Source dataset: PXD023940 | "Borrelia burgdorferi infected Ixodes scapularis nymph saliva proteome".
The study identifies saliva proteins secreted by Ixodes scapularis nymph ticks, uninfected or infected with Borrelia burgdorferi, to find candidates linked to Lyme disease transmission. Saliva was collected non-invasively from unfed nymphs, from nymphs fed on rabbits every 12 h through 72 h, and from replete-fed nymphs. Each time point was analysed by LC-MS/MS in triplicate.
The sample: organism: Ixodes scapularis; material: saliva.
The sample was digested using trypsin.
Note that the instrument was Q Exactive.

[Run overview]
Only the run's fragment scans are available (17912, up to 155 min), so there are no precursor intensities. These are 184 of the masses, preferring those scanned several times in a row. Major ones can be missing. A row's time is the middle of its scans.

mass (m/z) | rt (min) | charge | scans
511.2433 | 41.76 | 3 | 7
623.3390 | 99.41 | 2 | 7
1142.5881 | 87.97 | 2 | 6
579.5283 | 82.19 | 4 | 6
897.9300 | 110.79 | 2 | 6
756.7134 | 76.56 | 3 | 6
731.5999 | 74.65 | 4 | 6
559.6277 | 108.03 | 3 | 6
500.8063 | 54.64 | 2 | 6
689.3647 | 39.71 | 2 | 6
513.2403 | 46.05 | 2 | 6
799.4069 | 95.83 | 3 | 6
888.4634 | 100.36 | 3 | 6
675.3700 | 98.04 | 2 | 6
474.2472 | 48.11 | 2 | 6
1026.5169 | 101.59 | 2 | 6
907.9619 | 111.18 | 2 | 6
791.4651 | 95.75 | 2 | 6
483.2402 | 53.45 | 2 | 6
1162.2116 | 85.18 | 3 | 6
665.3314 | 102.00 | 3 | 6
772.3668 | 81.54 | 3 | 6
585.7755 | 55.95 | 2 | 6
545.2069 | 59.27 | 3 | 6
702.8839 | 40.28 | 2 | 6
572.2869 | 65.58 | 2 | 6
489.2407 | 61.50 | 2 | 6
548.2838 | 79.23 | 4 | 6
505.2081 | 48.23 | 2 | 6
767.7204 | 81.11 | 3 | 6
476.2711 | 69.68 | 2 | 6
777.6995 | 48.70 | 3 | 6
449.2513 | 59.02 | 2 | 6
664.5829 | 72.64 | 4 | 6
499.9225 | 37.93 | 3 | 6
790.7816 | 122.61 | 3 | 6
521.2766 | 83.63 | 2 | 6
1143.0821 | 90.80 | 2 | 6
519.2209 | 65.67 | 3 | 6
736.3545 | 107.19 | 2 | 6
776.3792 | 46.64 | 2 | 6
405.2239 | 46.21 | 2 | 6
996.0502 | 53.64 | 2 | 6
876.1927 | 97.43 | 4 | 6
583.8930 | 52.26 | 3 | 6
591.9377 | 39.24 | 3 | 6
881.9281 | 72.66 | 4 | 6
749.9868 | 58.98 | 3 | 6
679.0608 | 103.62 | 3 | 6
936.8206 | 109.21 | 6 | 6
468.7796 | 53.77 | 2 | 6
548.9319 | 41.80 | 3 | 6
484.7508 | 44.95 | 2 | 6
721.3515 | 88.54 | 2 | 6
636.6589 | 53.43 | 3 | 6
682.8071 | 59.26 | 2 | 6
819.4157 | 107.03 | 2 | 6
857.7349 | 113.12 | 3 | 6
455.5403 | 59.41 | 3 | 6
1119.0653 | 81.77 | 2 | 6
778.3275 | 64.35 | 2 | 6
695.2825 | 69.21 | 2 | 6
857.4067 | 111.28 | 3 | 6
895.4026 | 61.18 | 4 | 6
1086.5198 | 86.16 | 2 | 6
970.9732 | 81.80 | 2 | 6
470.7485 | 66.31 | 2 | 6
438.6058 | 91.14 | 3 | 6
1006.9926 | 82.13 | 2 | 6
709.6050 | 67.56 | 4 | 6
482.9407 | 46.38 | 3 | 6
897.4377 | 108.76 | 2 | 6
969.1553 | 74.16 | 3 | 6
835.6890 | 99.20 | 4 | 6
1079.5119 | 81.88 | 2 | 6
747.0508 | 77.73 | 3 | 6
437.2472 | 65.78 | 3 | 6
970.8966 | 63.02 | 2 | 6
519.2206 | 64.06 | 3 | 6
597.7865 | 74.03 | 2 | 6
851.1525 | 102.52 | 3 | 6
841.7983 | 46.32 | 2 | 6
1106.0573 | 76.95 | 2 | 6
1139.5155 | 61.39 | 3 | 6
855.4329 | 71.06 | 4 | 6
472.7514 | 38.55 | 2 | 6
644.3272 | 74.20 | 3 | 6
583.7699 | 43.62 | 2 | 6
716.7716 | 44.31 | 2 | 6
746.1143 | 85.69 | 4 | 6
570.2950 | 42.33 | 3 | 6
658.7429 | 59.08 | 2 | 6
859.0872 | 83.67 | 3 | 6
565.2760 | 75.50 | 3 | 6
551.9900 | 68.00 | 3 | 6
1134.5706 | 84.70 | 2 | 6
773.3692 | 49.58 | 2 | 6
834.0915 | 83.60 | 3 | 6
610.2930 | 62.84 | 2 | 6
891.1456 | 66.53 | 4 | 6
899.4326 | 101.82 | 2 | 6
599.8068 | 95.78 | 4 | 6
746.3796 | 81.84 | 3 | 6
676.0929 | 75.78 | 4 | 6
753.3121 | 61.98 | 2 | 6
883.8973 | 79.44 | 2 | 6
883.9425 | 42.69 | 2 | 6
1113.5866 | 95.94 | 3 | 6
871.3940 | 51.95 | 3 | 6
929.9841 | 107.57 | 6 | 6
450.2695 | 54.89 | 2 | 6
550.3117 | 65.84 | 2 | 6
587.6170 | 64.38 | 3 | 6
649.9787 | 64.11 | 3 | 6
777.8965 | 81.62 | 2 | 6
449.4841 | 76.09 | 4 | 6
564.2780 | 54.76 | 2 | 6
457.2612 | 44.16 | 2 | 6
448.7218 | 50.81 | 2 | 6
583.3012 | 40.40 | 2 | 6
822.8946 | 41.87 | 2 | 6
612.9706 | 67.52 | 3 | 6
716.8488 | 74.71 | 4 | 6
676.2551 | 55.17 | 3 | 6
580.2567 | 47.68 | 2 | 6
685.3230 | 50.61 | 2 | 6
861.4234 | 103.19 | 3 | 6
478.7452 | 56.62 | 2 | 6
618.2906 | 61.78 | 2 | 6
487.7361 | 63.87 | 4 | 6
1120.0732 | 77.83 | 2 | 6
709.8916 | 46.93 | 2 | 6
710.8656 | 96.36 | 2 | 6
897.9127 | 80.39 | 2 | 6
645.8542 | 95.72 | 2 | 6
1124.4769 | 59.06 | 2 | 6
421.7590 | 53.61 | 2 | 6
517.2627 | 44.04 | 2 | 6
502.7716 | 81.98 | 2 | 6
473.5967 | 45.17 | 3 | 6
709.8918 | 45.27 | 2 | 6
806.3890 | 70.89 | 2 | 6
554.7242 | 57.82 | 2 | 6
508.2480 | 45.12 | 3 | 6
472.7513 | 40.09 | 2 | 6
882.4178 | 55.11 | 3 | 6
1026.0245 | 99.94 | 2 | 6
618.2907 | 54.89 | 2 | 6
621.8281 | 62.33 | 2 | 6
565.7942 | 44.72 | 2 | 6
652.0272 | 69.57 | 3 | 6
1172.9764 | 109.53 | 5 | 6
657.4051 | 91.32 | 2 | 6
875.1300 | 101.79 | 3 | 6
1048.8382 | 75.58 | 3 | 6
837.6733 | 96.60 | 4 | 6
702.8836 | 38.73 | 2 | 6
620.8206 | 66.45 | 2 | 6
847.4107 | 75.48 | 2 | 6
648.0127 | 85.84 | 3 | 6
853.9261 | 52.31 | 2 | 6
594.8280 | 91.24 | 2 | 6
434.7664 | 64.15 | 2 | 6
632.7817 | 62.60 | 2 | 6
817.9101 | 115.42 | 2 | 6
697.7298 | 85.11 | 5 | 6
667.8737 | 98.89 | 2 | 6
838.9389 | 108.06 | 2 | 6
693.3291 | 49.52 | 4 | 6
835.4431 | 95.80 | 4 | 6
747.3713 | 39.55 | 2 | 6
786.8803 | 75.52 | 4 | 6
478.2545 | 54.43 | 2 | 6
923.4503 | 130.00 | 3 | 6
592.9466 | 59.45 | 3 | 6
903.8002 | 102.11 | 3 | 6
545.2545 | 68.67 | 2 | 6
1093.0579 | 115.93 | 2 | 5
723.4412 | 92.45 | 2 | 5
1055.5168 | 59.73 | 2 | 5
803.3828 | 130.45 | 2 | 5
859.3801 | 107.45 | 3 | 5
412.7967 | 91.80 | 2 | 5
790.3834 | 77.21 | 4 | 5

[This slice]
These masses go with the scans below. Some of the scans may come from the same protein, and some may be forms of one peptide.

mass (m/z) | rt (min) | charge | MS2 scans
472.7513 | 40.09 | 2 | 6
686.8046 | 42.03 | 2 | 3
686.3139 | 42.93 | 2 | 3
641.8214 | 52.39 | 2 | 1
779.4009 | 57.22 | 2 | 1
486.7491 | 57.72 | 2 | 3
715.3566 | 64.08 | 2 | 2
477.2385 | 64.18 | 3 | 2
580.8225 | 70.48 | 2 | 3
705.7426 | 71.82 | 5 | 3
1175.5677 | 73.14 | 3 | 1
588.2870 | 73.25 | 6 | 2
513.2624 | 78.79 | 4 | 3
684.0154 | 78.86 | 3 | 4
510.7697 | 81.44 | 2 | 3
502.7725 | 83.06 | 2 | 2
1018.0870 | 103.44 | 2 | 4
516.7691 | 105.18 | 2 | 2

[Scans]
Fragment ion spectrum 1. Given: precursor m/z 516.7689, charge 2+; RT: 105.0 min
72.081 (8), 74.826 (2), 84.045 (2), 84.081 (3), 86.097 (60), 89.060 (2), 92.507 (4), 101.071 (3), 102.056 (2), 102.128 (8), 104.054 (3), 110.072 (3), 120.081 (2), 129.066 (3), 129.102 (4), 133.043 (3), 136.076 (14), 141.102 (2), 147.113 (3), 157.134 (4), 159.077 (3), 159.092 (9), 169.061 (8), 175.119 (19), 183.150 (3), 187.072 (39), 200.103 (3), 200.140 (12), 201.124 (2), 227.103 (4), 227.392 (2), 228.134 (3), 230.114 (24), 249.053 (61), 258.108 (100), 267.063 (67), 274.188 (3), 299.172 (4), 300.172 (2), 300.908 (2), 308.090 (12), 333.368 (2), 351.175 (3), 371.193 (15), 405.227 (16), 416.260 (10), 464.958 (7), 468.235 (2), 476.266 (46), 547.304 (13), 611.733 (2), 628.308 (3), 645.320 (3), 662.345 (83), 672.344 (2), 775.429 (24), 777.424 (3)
Annotation: 175.119 is y1 +R, 274.188 is y2 +V, 405.227 is y3 +M, 476.266 is y4 +A, 662.345 is y5 +W, 775.429 is y6 +L, 187.072 is b2 +(+27.99)-SA, 258.108 is b3 +A, 371.193 is b4 +L, 628.308 is b6 +WA, 645.320 is y5-NH3, 169.061 is b2-H2O, 159.077 is a2, 230.114 is a3, 300.172 is internal LW, 72.081 is imm. V, 86.097 is imm. L/I, 104.054 is imm. M, 159.092 is imm. W
Proposed peptide: (+27.99)-SAALWAMVR (90%)

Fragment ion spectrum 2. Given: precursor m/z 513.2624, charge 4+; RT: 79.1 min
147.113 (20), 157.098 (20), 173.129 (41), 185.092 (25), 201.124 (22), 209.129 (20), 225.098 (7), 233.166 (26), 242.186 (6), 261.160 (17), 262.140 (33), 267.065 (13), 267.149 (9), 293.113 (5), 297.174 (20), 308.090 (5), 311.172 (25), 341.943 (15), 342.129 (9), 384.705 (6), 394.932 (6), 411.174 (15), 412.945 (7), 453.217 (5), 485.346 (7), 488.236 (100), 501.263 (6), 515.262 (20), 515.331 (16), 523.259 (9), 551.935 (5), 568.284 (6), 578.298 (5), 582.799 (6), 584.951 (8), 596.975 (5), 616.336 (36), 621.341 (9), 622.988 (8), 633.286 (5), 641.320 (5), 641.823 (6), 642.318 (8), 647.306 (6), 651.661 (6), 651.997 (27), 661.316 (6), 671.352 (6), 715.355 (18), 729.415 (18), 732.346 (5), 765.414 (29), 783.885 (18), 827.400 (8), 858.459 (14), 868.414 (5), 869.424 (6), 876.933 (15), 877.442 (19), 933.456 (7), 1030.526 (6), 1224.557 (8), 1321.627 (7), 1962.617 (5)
Annotation: 147.113 is y1 +K, 262.140 is y2 +D, 488.236 is y4 +PE, 616.336 is y5 +K, 729.415 is y6 +I, 858.459 is y7 +E, 568.284 is y9++ +NY, 641.823 is y10++ +F, 715.355 is y11++ +F, 783.885 is y12++ +H, 827.400 is y13++ +S, 551.935 is y13+++, 876.933 is y14++ +V, 651.661 is y16+++ +SI, 185.092 is b2 +PS, 621.341 is b6, 311.172 is b6++, 384.705 is b7++ +F, 515.262 is b9++ +FN, 1321.627 is b11 +YE, 661.316 is b11++, 596.975 is b15+++, 868.414 is y14-NH3++, 157.098 is a2, 173.129 is internal SI-CO, 201.124 is internal SI, 225.098 is internal SH, 242.186 is internal IK, 293.113 is internal YE, 342.129 is internal PED, 877.442 is y14++ isotope
Proposed peptide: PSIVSHFFNYEIKPEDK (99%)

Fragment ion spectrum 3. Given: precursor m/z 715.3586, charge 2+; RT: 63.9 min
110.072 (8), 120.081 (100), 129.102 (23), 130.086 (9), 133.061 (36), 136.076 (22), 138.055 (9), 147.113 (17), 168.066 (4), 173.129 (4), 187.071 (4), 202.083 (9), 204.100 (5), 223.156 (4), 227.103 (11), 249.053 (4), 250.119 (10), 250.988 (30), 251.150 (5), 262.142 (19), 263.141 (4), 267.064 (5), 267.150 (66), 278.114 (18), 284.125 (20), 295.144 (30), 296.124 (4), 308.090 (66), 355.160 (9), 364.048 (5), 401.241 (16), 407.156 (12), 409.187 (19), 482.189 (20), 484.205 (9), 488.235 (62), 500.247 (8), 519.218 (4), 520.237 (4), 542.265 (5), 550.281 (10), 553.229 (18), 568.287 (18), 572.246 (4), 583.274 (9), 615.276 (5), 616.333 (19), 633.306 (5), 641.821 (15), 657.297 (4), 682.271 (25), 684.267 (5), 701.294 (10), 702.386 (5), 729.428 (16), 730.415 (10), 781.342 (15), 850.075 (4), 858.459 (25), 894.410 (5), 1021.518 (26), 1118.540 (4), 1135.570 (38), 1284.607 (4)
Compared with scan 2, this peptide measures about 620.32 Da lighter. Recurring here: that scan's y1, y2, y4, y5, y6, y7, y9++ and y10++. Shifted by that mass: scan 2's b11 to 701.294 (b5 here).
Annotation: 147.113 is y1 +K, 262.142 is y2 +D, 488.235 is y4 +PE, 616.333 is y5 +K, 729.428 is y6 +I, 858.459 is y7 +E, 1021.518 is y8 +Y, 1135.570 is y9 +N, 568.287 is y9++, 641.821 is y10++ +F, 295.144 is b2 +FF, 409.187 is b3 +N, 572.246 is b4 +Y, 701.294 is b5 +E, 129.102 is y1-H2O, 130.086 is y1-NH3, 1118.540 is y9-NH3, 684.267 is b5-NH3, 633.306 is b10-H2O++, 267.150 is a2, 227.103 is internal PE, 250.119 is internal NY-CO, 278.114 is internal NY, 407.156 is internal NYE, 520.237 is internal NYEI, 120.081 is imm. F, 136.076 is imm. Y
Proposed peptide: FFNYEIKPEDK (90%)

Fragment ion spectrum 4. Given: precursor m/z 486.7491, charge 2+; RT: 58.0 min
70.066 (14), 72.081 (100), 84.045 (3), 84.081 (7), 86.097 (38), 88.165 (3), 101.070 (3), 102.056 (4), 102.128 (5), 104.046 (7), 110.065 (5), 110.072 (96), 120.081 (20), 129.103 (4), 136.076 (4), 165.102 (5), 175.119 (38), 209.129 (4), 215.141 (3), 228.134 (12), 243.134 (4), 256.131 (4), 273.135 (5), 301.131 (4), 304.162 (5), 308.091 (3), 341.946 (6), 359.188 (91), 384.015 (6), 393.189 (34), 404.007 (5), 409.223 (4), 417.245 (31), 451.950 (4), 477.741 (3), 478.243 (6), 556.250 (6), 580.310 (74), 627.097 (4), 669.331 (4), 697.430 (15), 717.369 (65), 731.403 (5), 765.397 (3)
Annotation: 175.119 is y1 +R, 304.162 is y2 +E, 417.245 is y3 +L, 580.310 is y4 +Y, 717.369 is y5 +H, 359.188 is y5++, 256.131 is b3 +(+27.99)-GAV, 393.189 is b4 +H, 556.250 is b5 +Y, 669.331 is b6 +L, 228.134 is a3, 477.741 is precursor-H2O++, 215.141 is internal LE-CO, 243.134 is internal LE, 273.135 is internal HY-CO, 301.131 is internal HY, 72.081 is imm. V, 84.045 is imm. E-H2O, 86.097 is imm. L/I, 102.056 is imm. E, 110.072 is imm. H, 136.076 is imm. Y
Proposed peptide: (+27.99)-GAVHYLER (65%) or something unlisted (35%)

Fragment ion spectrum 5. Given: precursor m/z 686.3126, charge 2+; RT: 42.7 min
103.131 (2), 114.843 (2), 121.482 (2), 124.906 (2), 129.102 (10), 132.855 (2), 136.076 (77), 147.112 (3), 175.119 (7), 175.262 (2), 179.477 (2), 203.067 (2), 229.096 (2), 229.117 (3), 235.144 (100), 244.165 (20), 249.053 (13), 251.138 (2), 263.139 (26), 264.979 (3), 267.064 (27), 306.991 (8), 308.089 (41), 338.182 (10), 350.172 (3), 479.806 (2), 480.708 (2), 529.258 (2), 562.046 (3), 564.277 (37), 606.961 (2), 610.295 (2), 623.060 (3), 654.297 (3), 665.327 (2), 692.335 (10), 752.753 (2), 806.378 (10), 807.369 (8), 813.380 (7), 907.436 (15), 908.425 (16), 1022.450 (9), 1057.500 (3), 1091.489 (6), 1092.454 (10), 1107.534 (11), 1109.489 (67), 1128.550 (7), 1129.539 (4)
Annotation: 175.119 is y1 +R, 338.182 is y2 +Y, 564.277 is y4 +PE, 692.335 is y5 +Q, 806.378 is y6 +N, 1022.450 is y8 +DT, 1109.489 is y9 +S, 263.139 is b2 +YV, 350.172 is b3 +S, 1092.454 is y9-NH3, 235.144 is a2, 203.067 is internal SD, 136.076 is imm. Y
Proposed peptide: YVSDTNQPEYR (99%)

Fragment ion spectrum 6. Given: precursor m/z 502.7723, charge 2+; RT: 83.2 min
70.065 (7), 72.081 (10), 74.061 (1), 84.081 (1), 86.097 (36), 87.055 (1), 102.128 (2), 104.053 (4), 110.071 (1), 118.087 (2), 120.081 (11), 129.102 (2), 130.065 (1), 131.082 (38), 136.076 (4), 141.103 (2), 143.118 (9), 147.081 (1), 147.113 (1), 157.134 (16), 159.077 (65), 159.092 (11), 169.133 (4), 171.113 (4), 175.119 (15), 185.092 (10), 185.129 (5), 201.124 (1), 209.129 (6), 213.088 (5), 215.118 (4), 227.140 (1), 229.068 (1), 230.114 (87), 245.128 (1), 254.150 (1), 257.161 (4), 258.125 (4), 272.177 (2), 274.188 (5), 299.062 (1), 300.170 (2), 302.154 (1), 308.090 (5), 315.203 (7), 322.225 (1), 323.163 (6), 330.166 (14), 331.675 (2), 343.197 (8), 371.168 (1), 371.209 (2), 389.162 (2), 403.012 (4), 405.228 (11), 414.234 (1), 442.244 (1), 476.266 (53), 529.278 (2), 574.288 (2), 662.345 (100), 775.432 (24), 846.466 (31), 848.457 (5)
Against scan 1, this peptide measures about 27.99 Da lighter. Shared peaks include that scan's y1, y2, y3, y4, y5 and y6. Moved by the same mass: scan 1's b2 to 159.077, b3 to 230.114, b4 to 343.197.
Annotation: 175.119 is y1 +R, 274.188 is y2 +V, 405.228 is y3 +M, 476.266 is y4 +A, 662.345 is y5 +W, 331.675 is y5++, 775.432 is y6 +L, 846.466 is y7 +A, 159.077 is b2 +SA, 230.114 is b3 +A, 343.197 is b4 +L, 529.278 is b5 +W, 257.161 is y2-NH3, 323.163 is y5-NH3++, 131.082 is a2, 315.203 is a4, 157.134 is internal AL-CO, 185.129 is internal AL, 258.125 is internal WA, 272.177 is internal LW-CO, 300.170 is internal LW, 302.154 is internal AMV, 371.209 is internal ALW, 389.162 is internal WAM, 442.244 is internal AALW, 72.081 is imm. V, 86.097 is imm. L/I, 104.053 is imm. M, 159.092 is imm. W
Proposed peptide: SAALWAMVR (99%)

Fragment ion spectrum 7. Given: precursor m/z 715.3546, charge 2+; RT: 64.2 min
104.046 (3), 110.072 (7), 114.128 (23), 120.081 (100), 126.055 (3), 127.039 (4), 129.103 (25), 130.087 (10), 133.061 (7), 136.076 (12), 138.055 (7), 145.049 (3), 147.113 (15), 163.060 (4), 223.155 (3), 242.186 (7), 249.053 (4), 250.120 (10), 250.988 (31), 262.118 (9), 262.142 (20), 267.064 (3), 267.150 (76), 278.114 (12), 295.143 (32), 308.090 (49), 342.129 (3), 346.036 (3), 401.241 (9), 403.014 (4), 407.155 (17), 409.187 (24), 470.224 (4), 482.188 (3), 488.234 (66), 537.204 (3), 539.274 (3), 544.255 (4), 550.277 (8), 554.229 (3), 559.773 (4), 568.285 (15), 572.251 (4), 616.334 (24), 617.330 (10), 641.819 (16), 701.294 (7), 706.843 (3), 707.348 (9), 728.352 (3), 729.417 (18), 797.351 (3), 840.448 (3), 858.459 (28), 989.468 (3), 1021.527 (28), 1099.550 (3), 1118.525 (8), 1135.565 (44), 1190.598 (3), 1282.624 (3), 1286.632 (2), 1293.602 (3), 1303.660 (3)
Same precursor as scan 3 and at about the same time. The peaks in common include scan 3's y4, y5, y6, y7, y8, y9, y9++ and y10++.
Annotation: 147.113 is y1 +K, 262.142 is y2 +D, 488.234 is y4 +PE, 616.334 is y5 +K, 729.417 is y6 +I, 858.459 is y7 +E, 1021.527 is y8 +Y, 1135.565 is y9 +N, 568.285 is y9++, 1282.624 is y10 +F, 641.819 is y10++, 295.143 is b2 +FF, 409.187 is b3 +N, 572.251 is b4 +Y, 701.294 is b5 +E, 129.103 is y1-H2O, 130.087 is y1-NH3, 470.224 is y4-H2O, 840.448 is y7-H2O, 1118.525 is y9-NH3, 559.773 is y9-NH3++, 797.351 is b6-NH3, 267.150 is a2, 544.255 is a4, 706.843 is precursor-NH3++, 242.186 is internal IK, 250.120 is internal NY-CO, 262.118 is internal FN, 278.114 is internal NY, 342.129 is internal PED, 407.155 is internal NYE, 554.229 is internal FNYE, 120.081 is imm. F, 136.076 is imm. Y
Proposed peptide: FFNYEIKPEDK (99%)

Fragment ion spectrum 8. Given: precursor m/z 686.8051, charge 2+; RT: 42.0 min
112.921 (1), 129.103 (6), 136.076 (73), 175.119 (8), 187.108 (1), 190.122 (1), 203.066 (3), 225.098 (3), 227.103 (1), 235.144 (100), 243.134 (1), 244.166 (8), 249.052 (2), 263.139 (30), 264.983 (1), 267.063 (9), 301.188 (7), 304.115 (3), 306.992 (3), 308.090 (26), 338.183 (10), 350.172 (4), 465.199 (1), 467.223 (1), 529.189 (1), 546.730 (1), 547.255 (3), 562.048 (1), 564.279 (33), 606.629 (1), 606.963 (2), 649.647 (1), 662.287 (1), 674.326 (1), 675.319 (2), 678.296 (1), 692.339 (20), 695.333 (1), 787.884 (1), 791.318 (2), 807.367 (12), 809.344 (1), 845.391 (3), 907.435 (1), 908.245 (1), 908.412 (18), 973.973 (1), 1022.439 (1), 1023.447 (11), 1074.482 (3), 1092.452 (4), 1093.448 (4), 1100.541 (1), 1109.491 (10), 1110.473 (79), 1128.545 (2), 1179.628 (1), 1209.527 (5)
Compared with scan 5, this peptide measures about 0.99 Da heavier. Shared peaks include scan 5's b2, b3, y1, y2, y4 and y5. Shifted by that mass: that scan's y6 to 807.367, y8 to 1023.447, y9 to 1110.473.
Annotation: 175.119 is y1 +R, 338.183 is y2 +Y, 467.223 is y3 +E, 564.279 is y4 +P, 692.339 is y5 +Q, 807.367 is y6 +N(+0.98), 908.412 is y7 +T, 1023.447 is y8 +D, 1110.473 is y9 +S, 263.139 is b2 +YV, 350.172 is b3 +S, 465.199 is b4 +D, 547.255 is y4-NH3, 674.326 is y5-H2O, 1092.452 is y9-H2O, 1093.448 is y9-NH3, 546.730 is y9-H2O++, 791.318 is b7-H2O, 235.144 is a2, 678.296 is precursor-NH3++, 187.108 is internal VS, 203.066 is internal SD, 227.103 is internal PE, 304.115 is internal SDT, 136.076 is imm. Y
Proposed peptide: YVSDTN(+0.98)QPEYR (99%)

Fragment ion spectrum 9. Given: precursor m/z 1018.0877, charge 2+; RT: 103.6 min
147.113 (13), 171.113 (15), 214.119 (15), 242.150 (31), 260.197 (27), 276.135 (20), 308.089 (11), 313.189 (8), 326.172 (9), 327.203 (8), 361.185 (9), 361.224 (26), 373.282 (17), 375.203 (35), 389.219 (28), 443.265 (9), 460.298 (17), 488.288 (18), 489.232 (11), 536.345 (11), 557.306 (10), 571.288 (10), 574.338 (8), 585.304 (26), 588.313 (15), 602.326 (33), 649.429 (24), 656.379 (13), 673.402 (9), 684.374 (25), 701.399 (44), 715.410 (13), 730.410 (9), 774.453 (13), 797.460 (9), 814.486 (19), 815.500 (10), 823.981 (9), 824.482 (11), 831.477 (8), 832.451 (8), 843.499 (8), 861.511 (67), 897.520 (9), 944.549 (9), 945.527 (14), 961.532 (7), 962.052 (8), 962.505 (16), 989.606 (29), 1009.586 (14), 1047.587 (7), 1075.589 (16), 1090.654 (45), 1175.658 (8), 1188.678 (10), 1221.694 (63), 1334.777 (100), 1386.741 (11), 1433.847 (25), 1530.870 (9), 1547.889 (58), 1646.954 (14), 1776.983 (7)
Annotation: 147.113 is y1 +K, 260.197 is y2 +L, 373.282 is y3 +L, 536.345 is y4 +Y, 649.429 is y5 +L, 861.511 is y7 +PD, 989.606 is y8 +K, 1090.654 is y9 +T, 1221.694 is y10 +M, 1334.777 is y11 +L, 1433.847 is y12 +V, 1547.889 is y13 +N, 774.453 is y13++, 1646.954 is y14 +V, 823.981 is y14++, 897.520 is y15++ +F, 171.113 is b2 +IG, 242.150 is b3 +A, 389.219 is b4 +F, 488.288 is b5 +V, 602.326 is b6 +N, 701.399 is b7 +V, 814.486 is b8 +L, 945.527 is b9 +M, 1386.741 is b13, 843.499 is y7-H2O, 1530.870 is y13-NH3, 585.304 is b6-NH3, 684.374 is b7-NH3, 797.460 is b8-NH3, 361.224 is a4, 574.338 is a6, 673.402 is a7, 214.119 is internal VN, 276.135 is internal GAF, 313.189 is internal VNV, 326.172 is internal PDL, 327.203 is internal NVL, 361.185 is internal FVN, 375.203 is internal GAFV, 489.232 is internal PDLY, 824.482 is y14++ isotope
Proposed peptide: IGAFVNVLMTKPDLYLLK (99%)

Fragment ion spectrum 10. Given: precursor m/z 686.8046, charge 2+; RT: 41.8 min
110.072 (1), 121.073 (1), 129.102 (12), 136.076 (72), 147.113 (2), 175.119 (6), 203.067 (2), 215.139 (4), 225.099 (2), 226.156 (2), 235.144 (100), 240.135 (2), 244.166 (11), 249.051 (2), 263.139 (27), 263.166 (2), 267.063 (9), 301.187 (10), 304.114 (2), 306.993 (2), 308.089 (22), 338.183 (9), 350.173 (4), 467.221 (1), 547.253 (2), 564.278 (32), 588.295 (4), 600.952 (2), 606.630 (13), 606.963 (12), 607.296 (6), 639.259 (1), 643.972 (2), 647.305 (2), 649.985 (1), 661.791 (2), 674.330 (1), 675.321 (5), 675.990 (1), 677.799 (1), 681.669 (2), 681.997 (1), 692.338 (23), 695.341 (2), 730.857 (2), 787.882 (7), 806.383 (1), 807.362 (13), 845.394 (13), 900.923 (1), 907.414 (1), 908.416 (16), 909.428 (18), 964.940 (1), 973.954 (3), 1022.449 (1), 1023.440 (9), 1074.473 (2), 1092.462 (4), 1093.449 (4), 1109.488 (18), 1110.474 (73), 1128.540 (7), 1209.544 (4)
Same precursor as scan 8 and at about the same time. The peaks in common include that scan's y2, y3, y4, y5, y6, y7, y8 and y9.
Annotation: 175.119 is y1 +R, 338.183 is y2 +Y, 467.221 is y3 +E, 564.278 is y4 +P, 692.338 is y5 +Q, 807.362 is y6 +N(+0.98), 908.416 is y7 +T, 1023.440 is y8 +D, 1110.474 is y9 +S, 1209.544 is y10 +V, 263.139 is b2 +YV, 350.173 is b3 +S, 547.253 is y4-NH3, 674.330 is y5-H2O, 1092.462 is y9-H2O, 1093.449 is y9-NH3, 235.144 is a2, 677.799 is precursor-H2O++, 203.067 is internal SD, 304.114 is internal SDT, 136.076 is imm. Y, 909.428 is y7 isotope
Proposed peptide: YVSDTN(+0.98)QPEYR (99%)

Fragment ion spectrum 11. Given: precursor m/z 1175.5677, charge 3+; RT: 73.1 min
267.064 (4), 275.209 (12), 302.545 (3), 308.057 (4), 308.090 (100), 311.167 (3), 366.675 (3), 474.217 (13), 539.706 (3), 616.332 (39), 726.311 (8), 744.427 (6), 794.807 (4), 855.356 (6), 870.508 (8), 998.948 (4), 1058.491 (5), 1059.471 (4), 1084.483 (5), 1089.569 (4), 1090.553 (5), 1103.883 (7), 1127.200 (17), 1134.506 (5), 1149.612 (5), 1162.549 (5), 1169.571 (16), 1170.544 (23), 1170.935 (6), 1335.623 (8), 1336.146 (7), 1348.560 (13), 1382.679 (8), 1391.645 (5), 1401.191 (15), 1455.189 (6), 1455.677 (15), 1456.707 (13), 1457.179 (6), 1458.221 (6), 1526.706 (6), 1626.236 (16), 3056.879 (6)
Annotation: 275.209 is y2 +KK, 616.332 is y5 +PED, 744.427 is y6 +K, 1149.612 is y9 +YEI, 1089.569 is y18++, 474.217 is b4, 726.311 is b6 +HD, 855.356 is b7 +E, 1455.189 is b24++, 1169.571 is precursor-H2O+++
Proposed peptide: TDKEHDEGFC(+57.02)KPSIVSHFFNYEIKPEDKK (90%)

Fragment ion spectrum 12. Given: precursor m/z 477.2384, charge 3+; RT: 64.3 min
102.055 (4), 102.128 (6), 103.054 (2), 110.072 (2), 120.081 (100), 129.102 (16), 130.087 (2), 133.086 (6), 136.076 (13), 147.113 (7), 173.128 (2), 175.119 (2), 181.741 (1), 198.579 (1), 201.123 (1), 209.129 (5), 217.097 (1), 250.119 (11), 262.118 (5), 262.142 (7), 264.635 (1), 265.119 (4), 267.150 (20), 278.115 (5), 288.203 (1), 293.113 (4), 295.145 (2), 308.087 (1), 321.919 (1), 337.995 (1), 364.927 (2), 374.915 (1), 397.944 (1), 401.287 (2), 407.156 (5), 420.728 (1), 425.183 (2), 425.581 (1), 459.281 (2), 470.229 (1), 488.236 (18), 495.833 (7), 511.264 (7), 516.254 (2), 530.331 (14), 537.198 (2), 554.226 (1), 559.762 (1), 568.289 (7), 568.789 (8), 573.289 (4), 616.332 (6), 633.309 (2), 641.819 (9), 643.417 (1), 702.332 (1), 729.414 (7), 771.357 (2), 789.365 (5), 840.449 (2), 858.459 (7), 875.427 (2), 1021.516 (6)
Same neutral mass as scan 7, in a different charge state and at about the same time. Recurring here: scan 7's y2, y4, y5, y6, y7, y8, y9++ and y10++.
Annotation: 147.113 is y1 +K, 262.142 is y2 +D, 488.236 is y4 +PE, 616.332 is y5 +K, 729.414 is y6 +I, 858.459 is y7 +E, 1021.516 is y8 +Y, 511.264 is y8++, 568.289 is y9++ +N, 641.819 is y10++ +F, 295.145 is b2 +FF, 129.102 is y1-H2O, 130.087 is y1-NH3, 470.229 is y4-H2O, 840.449 is y7-H2O, 420.728 is y7-H2O++, 633.309 is y10-NH3++, 267.150 is a2, 250.119 is internal NY-CO, 262.118 is internal FN, 265.119 is internal YE-CO, 278.115 is internal NY, 293.113 is internal YE, 407.156 is internal NYE, 425.183 is internal FNY, 554.226 is internal FNYE, 102.055 is imm. E, 120.081 is imm. F, 136.076 is imm. Y, 568.789 is y9++ isotope
Proposed peptide: FFNYEIKPEDK (99%)

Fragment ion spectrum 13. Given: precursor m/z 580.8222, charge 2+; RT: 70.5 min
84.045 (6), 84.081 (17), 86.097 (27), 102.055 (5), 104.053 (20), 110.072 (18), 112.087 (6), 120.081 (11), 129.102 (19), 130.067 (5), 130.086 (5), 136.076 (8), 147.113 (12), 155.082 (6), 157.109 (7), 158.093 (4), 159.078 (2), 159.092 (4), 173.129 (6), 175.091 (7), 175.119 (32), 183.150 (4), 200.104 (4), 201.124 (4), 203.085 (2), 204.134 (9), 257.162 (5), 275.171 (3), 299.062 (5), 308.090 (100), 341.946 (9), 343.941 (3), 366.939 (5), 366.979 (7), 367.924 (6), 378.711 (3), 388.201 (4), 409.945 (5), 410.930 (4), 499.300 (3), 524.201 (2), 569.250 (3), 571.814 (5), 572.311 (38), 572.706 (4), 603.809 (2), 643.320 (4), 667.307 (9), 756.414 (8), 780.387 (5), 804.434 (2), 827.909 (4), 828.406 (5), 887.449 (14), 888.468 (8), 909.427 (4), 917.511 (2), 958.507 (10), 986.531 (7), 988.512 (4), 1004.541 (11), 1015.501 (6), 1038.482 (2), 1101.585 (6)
Compared with scan 1, this peptide measures about 128.11 Da heavier. The peaks in common include that scan's y1. Shifted by that mass: scan 1's b4 to 499.300 (b5 here), b6 to 756.414 (b7 here).
Annotation: 175.119 is y1 +R, 917.511 is y8, 1004.541 is y9 +S, 499.300 is b5, 756.414 is b7 +WA, 378.711 is b7++, 887.449 is b8 +M, 986.531 is b9 +V, 157.109 is y1-H2O, 158.093 is y1-NH3, 257.162 is y2-NH3, 388.201 is y3-NH3, 571.814 is precursor-H2O++, 572.311 is precursor-NH3++, 86.097 is imm. L/I, 104.053 is imm. M, 112.087 is imm. R-NH3, 159.092 is imm. W
Proposed peptide: RSAALWAMVR (99%)

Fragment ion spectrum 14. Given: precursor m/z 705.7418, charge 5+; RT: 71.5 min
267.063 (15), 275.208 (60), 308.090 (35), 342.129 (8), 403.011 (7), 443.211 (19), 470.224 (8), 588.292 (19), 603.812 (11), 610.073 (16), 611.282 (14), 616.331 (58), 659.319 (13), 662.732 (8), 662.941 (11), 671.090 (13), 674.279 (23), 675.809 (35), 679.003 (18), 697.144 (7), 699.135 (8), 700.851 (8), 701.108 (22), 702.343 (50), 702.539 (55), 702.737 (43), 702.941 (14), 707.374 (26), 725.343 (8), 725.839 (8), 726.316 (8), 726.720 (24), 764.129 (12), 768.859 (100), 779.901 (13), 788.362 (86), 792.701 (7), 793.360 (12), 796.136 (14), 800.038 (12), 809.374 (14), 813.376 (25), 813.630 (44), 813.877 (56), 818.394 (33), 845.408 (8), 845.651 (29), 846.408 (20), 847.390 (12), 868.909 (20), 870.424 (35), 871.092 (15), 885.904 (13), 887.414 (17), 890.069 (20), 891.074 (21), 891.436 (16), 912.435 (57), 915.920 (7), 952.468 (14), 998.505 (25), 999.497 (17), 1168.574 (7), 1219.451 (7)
The same neutral mass as scan 11, in a different charge state, but 2 min earlier. The peaks in common include that scan's b6, y2 and y5.
Annotation: 275.208 is y2 +KK, 616.331 is y5 +PED, 891.436 is y14++, 726.720 is y18+++, 611.282 is b5, 726.316 is b6 +D, 1219.451 is b10, 674.279 is b11++ +K, 915.920 is b16++, 792.701 is b20+++, 890.069 is b22+++ +YE, 813.877 is b14-H2O++, 702.343 is precursor-NH3^5, 342.129 is internal PED, 470.224 is internal KPED, 702.539 is precursor-NH3^5 isotope, 702.737 is precursor-NH3^5 2nd isotope, 702.941 is precursor-NH3^5 3rd isotope
Proposed peptide: TDKEHDEGFC(+57.02)KPSIVSHFFNYEIKPEDKK (90%)
Likely interfering peptide: KLC(+57.02)EQEPLSTVSVFNDEEKHEFR, charge 4, m/z 706.09; its peaks: 588.292 is y4, 659.319 is b5, 788.362 is b6, 998.505 is b8

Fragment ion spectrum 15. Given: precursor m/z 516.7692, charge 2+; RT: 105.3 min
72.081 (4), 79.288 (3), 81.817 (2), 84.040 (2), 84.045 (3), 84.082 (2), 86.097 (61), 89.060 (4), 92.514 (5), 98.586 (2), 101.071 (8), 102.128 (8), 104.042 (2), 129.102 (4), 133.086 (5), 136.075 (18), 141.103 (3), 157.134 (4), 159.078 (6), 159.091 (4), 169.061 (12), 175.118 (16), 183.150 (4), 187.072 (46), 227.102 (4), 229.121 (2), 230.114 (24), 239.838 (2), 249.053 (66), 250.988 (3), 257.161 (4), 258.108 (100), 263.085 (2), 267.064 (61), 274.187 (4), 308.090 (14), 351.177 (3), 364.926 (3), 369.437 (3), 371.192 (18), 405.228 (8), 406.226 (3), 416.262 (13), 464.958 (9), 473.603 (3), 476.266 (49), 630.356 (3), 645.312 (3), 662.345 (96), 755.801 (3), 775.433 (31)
Same precursor as scan 1 and at about the same time. Recurring here: that scan's b3, b4, y1, y2, y3, y4, y5 and y6.
Annotation: 175.118 is y1 +R, 274.187 is y2 +V, 405.228 is y3 +M, 476.266 is y4 +A, 662.345 is y5 +W, 775.433 is y6 +L, 187.072 is b2 +(+27.99)-SA, 258.108 is b3 +A, 371.192 is b4 +L, 257.161 is y2-NH3, 645.312 is y5-NH3, 169.061 is b2-H2O, 159.078 is a2, 230.114 is a3, 72.081 is imm. V, 86.097 is imm. L/I, 159.091 is imm. W
Proposed peptide: (+27.99)-SAALWAMVR (90%)

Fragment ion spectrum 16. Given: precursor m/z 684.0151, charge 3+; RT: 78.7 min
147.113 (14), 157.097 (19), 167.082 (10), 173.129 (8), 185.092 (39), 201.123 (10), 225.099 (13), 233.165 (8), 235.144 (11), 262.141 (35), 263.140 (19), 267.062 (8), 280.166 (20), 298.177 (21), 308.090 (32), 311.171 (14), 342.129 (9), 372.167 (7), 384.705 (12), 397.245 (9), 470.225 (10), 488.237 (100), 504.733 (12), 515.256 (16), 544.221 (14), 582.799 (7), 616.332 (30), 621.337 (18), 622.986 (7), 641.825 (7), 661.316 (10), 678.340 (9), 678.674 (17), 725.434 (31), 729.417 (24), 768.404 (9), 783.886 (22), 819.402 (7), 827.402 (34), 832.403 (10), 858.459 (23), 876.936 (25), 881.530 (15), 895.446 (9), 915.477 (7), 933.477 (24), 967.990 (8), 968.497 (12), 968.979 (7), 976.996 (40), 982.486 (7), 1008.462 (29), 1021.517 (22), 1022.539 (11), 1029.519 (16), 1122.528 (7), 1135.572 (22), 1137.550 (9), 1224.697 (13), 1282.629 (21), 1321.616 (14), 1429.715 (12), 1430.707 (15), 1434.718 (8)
The same neutral mass as scan 2, at another charge and at about the same time. The peaks in common include that scan's y4, y5, y6, y7, y10++, y12++, y13++ and y14++.
Annotation: 147.113 is y1 +K, 262.141 is y2 +D, 488.237 is y4 +PE, 616.332 is y5 +K, 729.417 is y6 +I, 858.459 is y7 +E, 1021.517 is y8 +Y, 1135.572 is y9 +N, 1282.629 is y10 +F, 641.825 is y10++, 1429.715 is y11 +F, 783.886 is y12++ +H, 827.402 is y13++ +S, 876.936 is y14++ +V, 933.477 is y15++ +I, 976.996 is y16++ +S, 185.092 is b2 +PS, 298.177 is b3 +I, 397.245 is b4 +V, 621.337 is b6 +SH, 311.171 is b6++, 768.404 is b7 +F, 384.705 is b7++, 915.477 is b8 +F, 1029.519 is b9 +N, 1321.616 is b11 +YE, 661.316 is b11++, 1434.718 is b12 +I, 470.225 is y4-H2O, 967.990 is y16-H2O++, 167.082 is b2-H2O, 280.166 is b3-H2O, 157.097 is a2, 678.340 is precursor-NH3+++, 173.129 is internal SI-CO, 201.123 is internal SI, 225.099 is internal SH, 342.129 is internal PED, 372.167 is internal SHF, 678.674 is precursor-NH3+++ isotope, 968.497 is y16-H2O++ isotope, 1430.707 is y11 isotope
Proposed peptide: PSIVSHFFNYEIKPEDK (99%)

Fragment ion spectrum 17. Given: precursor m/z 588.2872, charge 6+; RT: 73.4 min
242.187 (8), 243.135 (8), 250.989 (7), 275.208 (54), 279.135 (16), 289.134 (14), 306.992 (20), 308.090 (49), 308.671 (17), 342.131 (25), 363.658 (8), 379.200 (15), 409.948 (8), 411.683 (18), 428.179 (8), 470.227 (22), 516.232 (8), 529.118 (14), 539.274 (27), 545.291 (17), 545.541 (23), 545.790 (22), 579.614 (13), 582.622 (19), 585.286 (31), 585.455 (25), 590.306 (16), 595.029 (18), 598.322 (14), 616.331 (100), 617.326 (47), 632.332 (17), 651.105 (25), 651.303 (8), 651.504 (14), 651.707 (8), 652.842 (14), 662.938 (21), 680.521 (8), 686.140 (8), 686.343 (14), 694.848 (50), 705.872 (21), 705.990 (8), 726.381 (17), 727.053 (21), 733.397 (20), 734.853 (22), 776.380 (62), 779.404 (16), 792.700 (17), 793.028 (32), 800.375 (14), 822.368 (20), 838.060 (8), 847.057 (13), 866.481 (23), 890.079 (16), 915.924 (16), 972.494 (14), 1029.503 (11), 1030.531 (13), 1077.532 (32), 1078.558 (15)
The same neutral mass as scan 14, at another charge, but 2 min later. Recurring here: scan 14's b16++, b20+++, b22+++, y2 and y5.
Annotation: 275.208 is y2 +KK, 616.331 is y5 +PED, 308.671 is y5++, 632.332 is y10++, 705.872 is y11++ +F, 779.404 is y12++ +F, 363.658 is b6++, 428.179 is b7++ +E, 915.924 is b16++, 792.700 is b20+++, 847.057 is b21+++ +Y, 890.079 is b22+++ +E, 598.322 is y5-H2O, 585.286 is precursor-H2O^6, 585.455 is precursor-NH3^6, 342.131 is internal PED, 470.227 is internal KPED, 793.028 is b20+++ isotope
Proposed peptide: TDKEHDEGFC(+57.02)KPSIVSHFFNYEIKPEDKK (90%)

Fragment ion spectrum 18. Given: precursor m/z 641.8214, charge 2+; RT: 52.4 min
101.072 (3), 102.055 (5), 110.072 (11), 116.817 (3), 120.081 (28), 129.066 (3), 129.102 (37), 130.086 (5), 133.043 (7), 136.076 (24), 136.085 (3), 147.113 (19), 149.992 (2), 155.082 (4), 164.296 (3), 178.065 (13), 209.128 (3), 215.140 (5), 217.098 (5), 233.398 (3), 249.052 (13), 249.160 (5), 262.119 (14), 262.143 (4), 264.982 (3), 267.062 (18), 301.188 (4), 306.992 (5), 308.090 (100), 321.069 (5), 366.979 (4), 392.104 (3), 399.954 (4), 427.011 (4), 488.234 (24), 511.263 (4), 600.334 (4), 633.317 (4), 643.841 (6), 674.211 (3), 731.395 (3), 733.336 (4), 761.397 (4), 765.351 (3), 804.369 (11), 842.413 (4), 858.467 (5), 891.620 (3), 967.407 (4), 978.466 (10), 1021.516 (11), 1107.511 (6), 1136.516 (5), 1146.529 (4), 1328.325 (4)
Compared with scan 12, the neutral mass is about 147.07 Da lighter. Recurring here: scan 12's y1, y2, y4 and y7.
Annotation: 147.113 is y1 +K, 262.143 is y2 +D, 488.234 is y4 +PE, 858.467 is y7 +EIK, 262.119 is b2 +FN, 1021.516 is b8, 511.263 is b8++, 1136.516 is b9 +D, 129.102 is y1-H2O, 130.086 is y1-NH3, 633.317 is precursor-NH3++, 102.055 is imm. E, 120.081 is imm. F, 136.076 is imm. Y
Proposed peptide: FNYEIKPEDK (98%)

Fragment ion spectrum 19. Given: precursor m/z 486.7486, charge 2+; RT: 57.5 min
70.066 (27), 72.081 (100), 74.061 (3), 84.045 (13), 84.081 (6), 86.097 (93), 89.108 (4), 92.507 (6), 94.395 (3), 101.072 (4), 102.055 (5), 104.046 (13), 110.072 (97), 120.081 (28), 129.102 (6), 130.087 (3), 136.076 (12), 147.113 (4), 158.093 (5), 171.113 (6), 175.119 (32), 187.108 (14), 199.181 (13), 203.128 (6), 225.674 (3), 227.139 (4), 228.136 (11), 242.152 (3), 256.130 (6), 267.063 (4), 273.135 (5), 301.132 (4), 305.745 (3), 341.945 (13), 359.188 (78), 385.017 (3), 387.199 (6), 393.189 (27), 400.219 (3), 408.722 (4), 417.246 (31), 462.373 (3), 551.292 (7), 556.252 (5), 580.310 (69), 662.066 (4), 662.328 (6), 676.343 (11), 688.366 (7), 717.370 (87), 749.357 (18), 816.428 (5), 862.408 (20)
Annotation: 175.119 is y1 +R, 417.246 is y3 +LE, 580.310 is y4 +Y, 717.370 is y5 +H, 359.188 is y5++, 408.722 is y6++ +V, 256.130 is b3 +(+27.99)-GAV, 393.189 is b4 +H, 556.252 is b5 +Y, 158.093 is y1-NH3, 400.219 is y3-NH3, 228.136 is a3, 171.113 is internal AV, 273.135 is internal HY-CO, 301.132 is internal HY, 72.081 is imm. V, 84.045 is imm. E-H2O, 86.097 is imm. L/I, 102.055 is imm. E, 110.072 is imm. H, 136.076 is imm. Y
Proposed peptide: (+27.99)-GAVHYLER (75%) or something unlisted (25%)

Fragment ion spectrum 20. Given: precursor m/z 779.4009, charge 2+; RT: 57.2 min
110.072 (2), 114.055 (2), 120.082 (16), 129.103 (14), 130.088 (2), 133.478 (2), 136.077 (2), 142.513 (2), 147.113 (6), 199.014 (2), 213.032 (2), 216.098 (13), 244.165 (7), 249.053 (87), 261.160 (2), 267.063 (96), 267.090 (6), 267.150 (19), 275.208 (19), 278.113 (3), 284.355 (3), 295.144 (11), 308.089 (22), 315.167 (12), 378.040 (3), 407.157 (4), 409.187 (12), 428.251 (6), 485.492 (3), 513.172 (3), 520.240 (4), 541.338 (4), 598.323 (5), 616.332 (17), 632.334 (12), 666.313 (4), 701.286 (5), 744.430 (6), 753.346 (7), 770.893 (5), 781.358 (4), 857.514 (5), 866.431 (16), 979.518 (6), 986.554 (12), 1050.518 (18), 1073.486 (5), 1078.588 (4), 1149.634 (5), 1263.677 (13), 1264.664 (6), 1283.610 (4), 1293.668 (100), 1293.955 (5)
Against scan 3, this peptide measures about 128.08 Da heavier. Recurring here: scan 3's b2, b3, b5 and y1. Moved by the same mass: that scan's y4 to 616.332 (y5 here), y5 to 744.430 (y6 here), y6 to 857.514 (y7 here), y7 to 986.554 (y8 here), y9 to 1263.677 (y10 here).
Annotation: 147.113 is y1 +K, 275.208 is y2 +K, 616.332 is y5 +PED, 744.430 is y6 +K, 857.514 is y7 +I, 986.554 is y8 +E, 1149.634 is y9 +Y, 1263.677 is y10 +N, 632.334 is y10++, 295.144 is b2 +FF, 409.187 is b3 +N, 701.286 is b5 +YE, 1283.610 is b10, 129.103 is y1-H2O, 130.088 is y1-NH3, 598.323 is y5-H2O, 267.150 is a2, 770.893 is precursor-NH3++, 407.157 is internal NYE, 520.240 is internal NYEI, 120.082 is imm. F, 136.077 is imm. Y
Proposed peptide: FFNYEIKPEDKK (99%)

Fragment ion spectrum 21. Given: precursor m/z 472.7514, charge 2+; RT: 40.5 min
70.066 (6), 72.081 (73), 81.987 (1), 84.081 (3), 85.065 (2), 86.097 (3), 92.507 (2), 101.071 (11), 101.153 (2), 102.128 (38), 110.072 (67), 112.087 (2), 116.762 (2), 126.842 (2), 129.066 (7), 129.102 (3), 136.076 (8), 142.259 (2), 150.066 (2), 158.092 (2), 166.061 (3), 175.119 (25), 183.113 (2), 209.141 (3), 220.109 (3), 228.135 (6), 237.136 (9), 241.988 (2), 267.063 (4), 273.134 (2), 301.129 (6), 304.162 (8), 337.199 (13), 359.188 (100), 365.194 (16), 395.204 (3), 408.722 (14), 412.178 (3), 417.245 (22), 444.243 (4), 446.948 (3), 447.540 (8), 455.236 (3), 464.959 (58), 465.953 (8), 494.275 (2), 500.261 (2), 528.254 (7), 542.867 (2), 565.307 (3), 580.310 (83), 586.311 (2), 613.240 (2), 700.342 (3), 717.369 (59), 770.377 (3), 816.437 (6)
Annotation: 175.119 is y1 +R, 304.162 is y2 +E, 417.245 is y3 +L, 580.310 is y4 +Y, 717.369 is y5 +H, 359.188 is y5++, 816.437 is y6 +V, 408.722 is y6++, 444.243 is y7++ +A, 129.066 is b2 +GA, 228.135 is b3 +V, 365.194 is b4 +H, 528.254 is b5 +Y, 770.377 is b7 +LE, 158.092 is y1-NH3, 700.342 is y5-NH3, 101.071 is a2, 337.199 is a4, 500.261 is a5, 209.141 is internal VH-CO, 237.136 is internal VH, 273.134 is internal HY-CO, 301.129 is internal HY, 72.081 is imm. V, 86.097 is imm. L/I, 110.072 is imm. H, 112.087 is imm. R-NH3, 136.076 is imm. Y
Proposed peptide: GAVHYLER (99%)

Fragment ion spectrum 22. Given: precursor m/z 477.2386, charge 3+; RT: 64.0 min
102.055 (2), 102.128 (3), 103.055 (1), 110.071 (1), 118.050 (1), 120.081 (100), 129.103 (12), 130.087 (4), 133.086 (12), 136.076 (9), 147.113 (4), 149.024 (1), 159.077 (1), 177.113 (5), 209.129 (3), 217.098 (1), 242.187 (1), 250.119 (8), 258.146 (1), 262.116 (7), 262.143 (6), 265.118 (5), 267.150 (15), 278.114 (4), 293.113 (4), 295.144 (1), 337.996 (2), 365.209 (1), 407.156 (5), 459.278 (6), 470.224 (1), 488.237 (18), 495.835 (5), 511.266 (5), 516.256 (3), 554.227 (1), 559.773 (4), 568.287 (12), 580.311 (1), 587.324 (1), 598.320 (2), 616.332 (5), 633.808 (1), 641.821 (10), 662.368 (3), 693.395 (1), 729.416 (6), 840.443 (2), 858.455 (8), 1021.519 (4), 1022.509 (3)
Same precursor as scan 12 and at about the same time. Recurring here: scan 12's y4, y5, y6, y7, y8, y8++, y9++ and y10++.
Annotation: 147.113 is y1 +K, 262.143 is y2 +D, 488.237 is y4 +PE, 616.332 is y5 +K, 729.416 is y6 +I, 365.209 is y6++, 858.455 is y7 +E, 1021.519 is y8 +Y, 511.266 is y8++, 568.287 is y9++ +N, 641.821 is y10++ +F, 295.144 is b2 +FF, 129.103 is y1-H2O, 130.087 is y1-NH3, 470.224 is y4-H2O, 598.320 is y5-H2O, 840.443 is y7-H2O, 559.773 is y9-NH3++, 1022.509 is b8-NH3, 267.150 is a2, 242.187 is internal IK, 250.119 is internal NY-CO, 265.118 is internal YE-CO, 278.114 is internal NY, 293.113 is internal YE, 407.156 is internal NYE, 554.227 is internal FNYE, 102.055 is imm. E, 120.081 is imm. F, 136.076 is imm. Y
Proposed peptide: FFNYEIKPEDK (99%)

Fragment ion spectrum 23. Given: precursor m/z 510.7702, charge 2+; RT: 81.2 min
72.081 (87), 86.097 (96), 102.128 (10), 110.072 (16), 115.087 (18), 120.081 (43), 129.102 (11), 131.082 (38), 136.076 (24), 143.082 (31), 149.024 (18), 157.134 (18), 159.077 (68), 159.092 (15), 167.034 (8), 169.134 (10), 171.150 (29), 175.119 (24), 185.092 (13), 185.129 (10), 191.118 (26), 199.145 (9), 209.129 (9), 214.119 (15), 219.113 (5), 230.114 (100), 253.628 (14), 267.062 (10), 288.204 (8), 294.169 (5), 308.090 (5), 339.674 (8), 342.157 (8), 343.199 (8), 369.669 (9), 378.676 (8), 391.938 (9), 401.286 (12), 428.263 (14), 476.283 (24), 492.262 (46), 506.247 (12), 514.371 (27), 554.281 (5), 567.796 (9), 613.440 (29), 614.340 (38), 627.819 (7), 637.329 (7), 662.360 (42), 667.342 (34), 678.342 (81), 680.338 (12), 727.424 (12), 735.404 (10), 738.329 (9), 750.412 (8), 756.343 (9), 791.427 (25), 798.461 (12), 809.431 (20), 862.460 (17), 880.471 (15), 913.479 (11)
Against scan 6, the neutral mass is about 16.00 Da heavier. Shared peaks include scan 6's b2, b3, b4 and y1. Moved by the same mass, divided by the ion's charge: that scan's y4 to 492.262, y5 to 678.342, y5++ to 339.674, y6 to 791.427, y7 to 862.460.
Annotation: 175.119 is y1 +R, 492.262 is y4 +AM(+15.99)V, 678.342 is y5 +W, 339.674 is y5++, 791.427 is y6 +L, 862.460 is y7 +A, 159.077 is b2 +SA, 230.114 is b3 +A, 343.199 is b4 +L, 428.263 is y4-CH4SO, 614.340 is y5-CH4SO, 727.424 is y6-CH4SO, 798.461 is y7-CH4SO, 131.082 is a2, 115.087 is internal AA-CO, 143.082 is internal AA, 157.134 is internal AL-CO, 185.129 is internal AL, 72.081 is imm. V, 86.097 is imm. L/I, 159.092 is imm. W
Proposed peptide: SAALWAM(+15.99)VR (99%)

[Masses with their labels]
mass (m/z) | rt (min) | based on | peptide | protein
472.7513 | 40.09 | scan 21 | GAVHYLER | Putative vitellogenin-2 (A0A4D5RG15)
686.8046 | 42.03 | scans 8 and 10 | YVSDTN(+0.98)QPEYR | Putative vitellogenin-2 (A0A4D5RG15)
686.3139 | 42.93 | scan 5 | YVSDTNQPEYR | Putative vitellogenin-2 (A0A4D5RG15)
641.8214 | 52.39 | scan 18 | FNYEIKPEDK | Putative vitellogenin-2 (A0A4D5RG15)
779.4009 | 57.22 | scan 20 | FFNYEIKPEDKK | Putative vitellogenin-2 (A0A4D5RG15)
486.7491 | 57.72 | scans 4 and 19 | (+27.99)-GAVHYLER (uncertain) | Putative vitellogenin-2 (A0A4D5RG15), if the peptide is right
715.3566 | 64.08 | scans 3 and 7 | FFNYEIKPEDK | Putative vitellogenin-2 (A0A4D5RG15)
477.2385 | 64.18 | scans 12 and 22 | FFNYEIKPEDK | Putative vitellogenin-2 (A0A4D5RG15)
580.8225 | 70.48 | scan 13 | RSAALWAMVR | Putative vitellogenin-2 (A0A4D5RG15)
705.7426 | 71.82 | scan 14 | TDKEHDEGFC(+57.02)KPSIVSHFFNYEIKPEDKK | Putative vitellogenin-2 (A0A4D5RG15)
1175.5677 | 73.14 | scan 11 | TDKEHDEGFC(+57.02)KPSIVSHFFNYEIKPEDKK | Putative vitellogenin-2 (A0A4D5RG15)
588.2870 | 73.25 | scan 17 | TDKEHDEGFC(+57.02)KPSIVSHFFNYEIKPEDKK | Putative vitellogenin-2 (A0A4D5RG15)
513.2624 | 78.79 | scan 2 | PSIVSHFFNYEIKPEDK | Putative vitellogenin-2 (A0A4D5RG15)
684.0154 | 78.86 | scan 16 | PSIVSHFFNYEIKPEDK | Putative vitellogenin-2 (A0A4D5RG15)
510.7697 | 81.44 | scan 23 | SAALWAM(+15.99)VR | Putative vitellogenin-2 (A0A4D5RG15)
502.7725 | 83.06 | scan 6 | SAALWAMVR | Putative vitellogenin-2 (A0A4D5RG15)
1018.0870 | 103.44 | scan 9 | IGAFVNVLMTKPDLYLLK | Putative vitellogenin-2 (A0A4D5RG15)
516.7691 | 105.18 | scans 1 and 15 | (+27.99)-SAALWAMVR | Putative vitellogenin-2 (A0A4D5RG15)

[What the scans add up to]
- Scans 1, 2, 3, 5, 6, 7, 8, 9, 10, 11, 12, 13, 14, 15, 16, 17, 18, 20, 21, 22 and 23: 10 peptides of Putative vitellogenin-2 (A0A4D5RG15). These scans cover residues 474-502, 523-551 and 579-596 of its 1537 residues. Scans 4 and 19 may belong here too.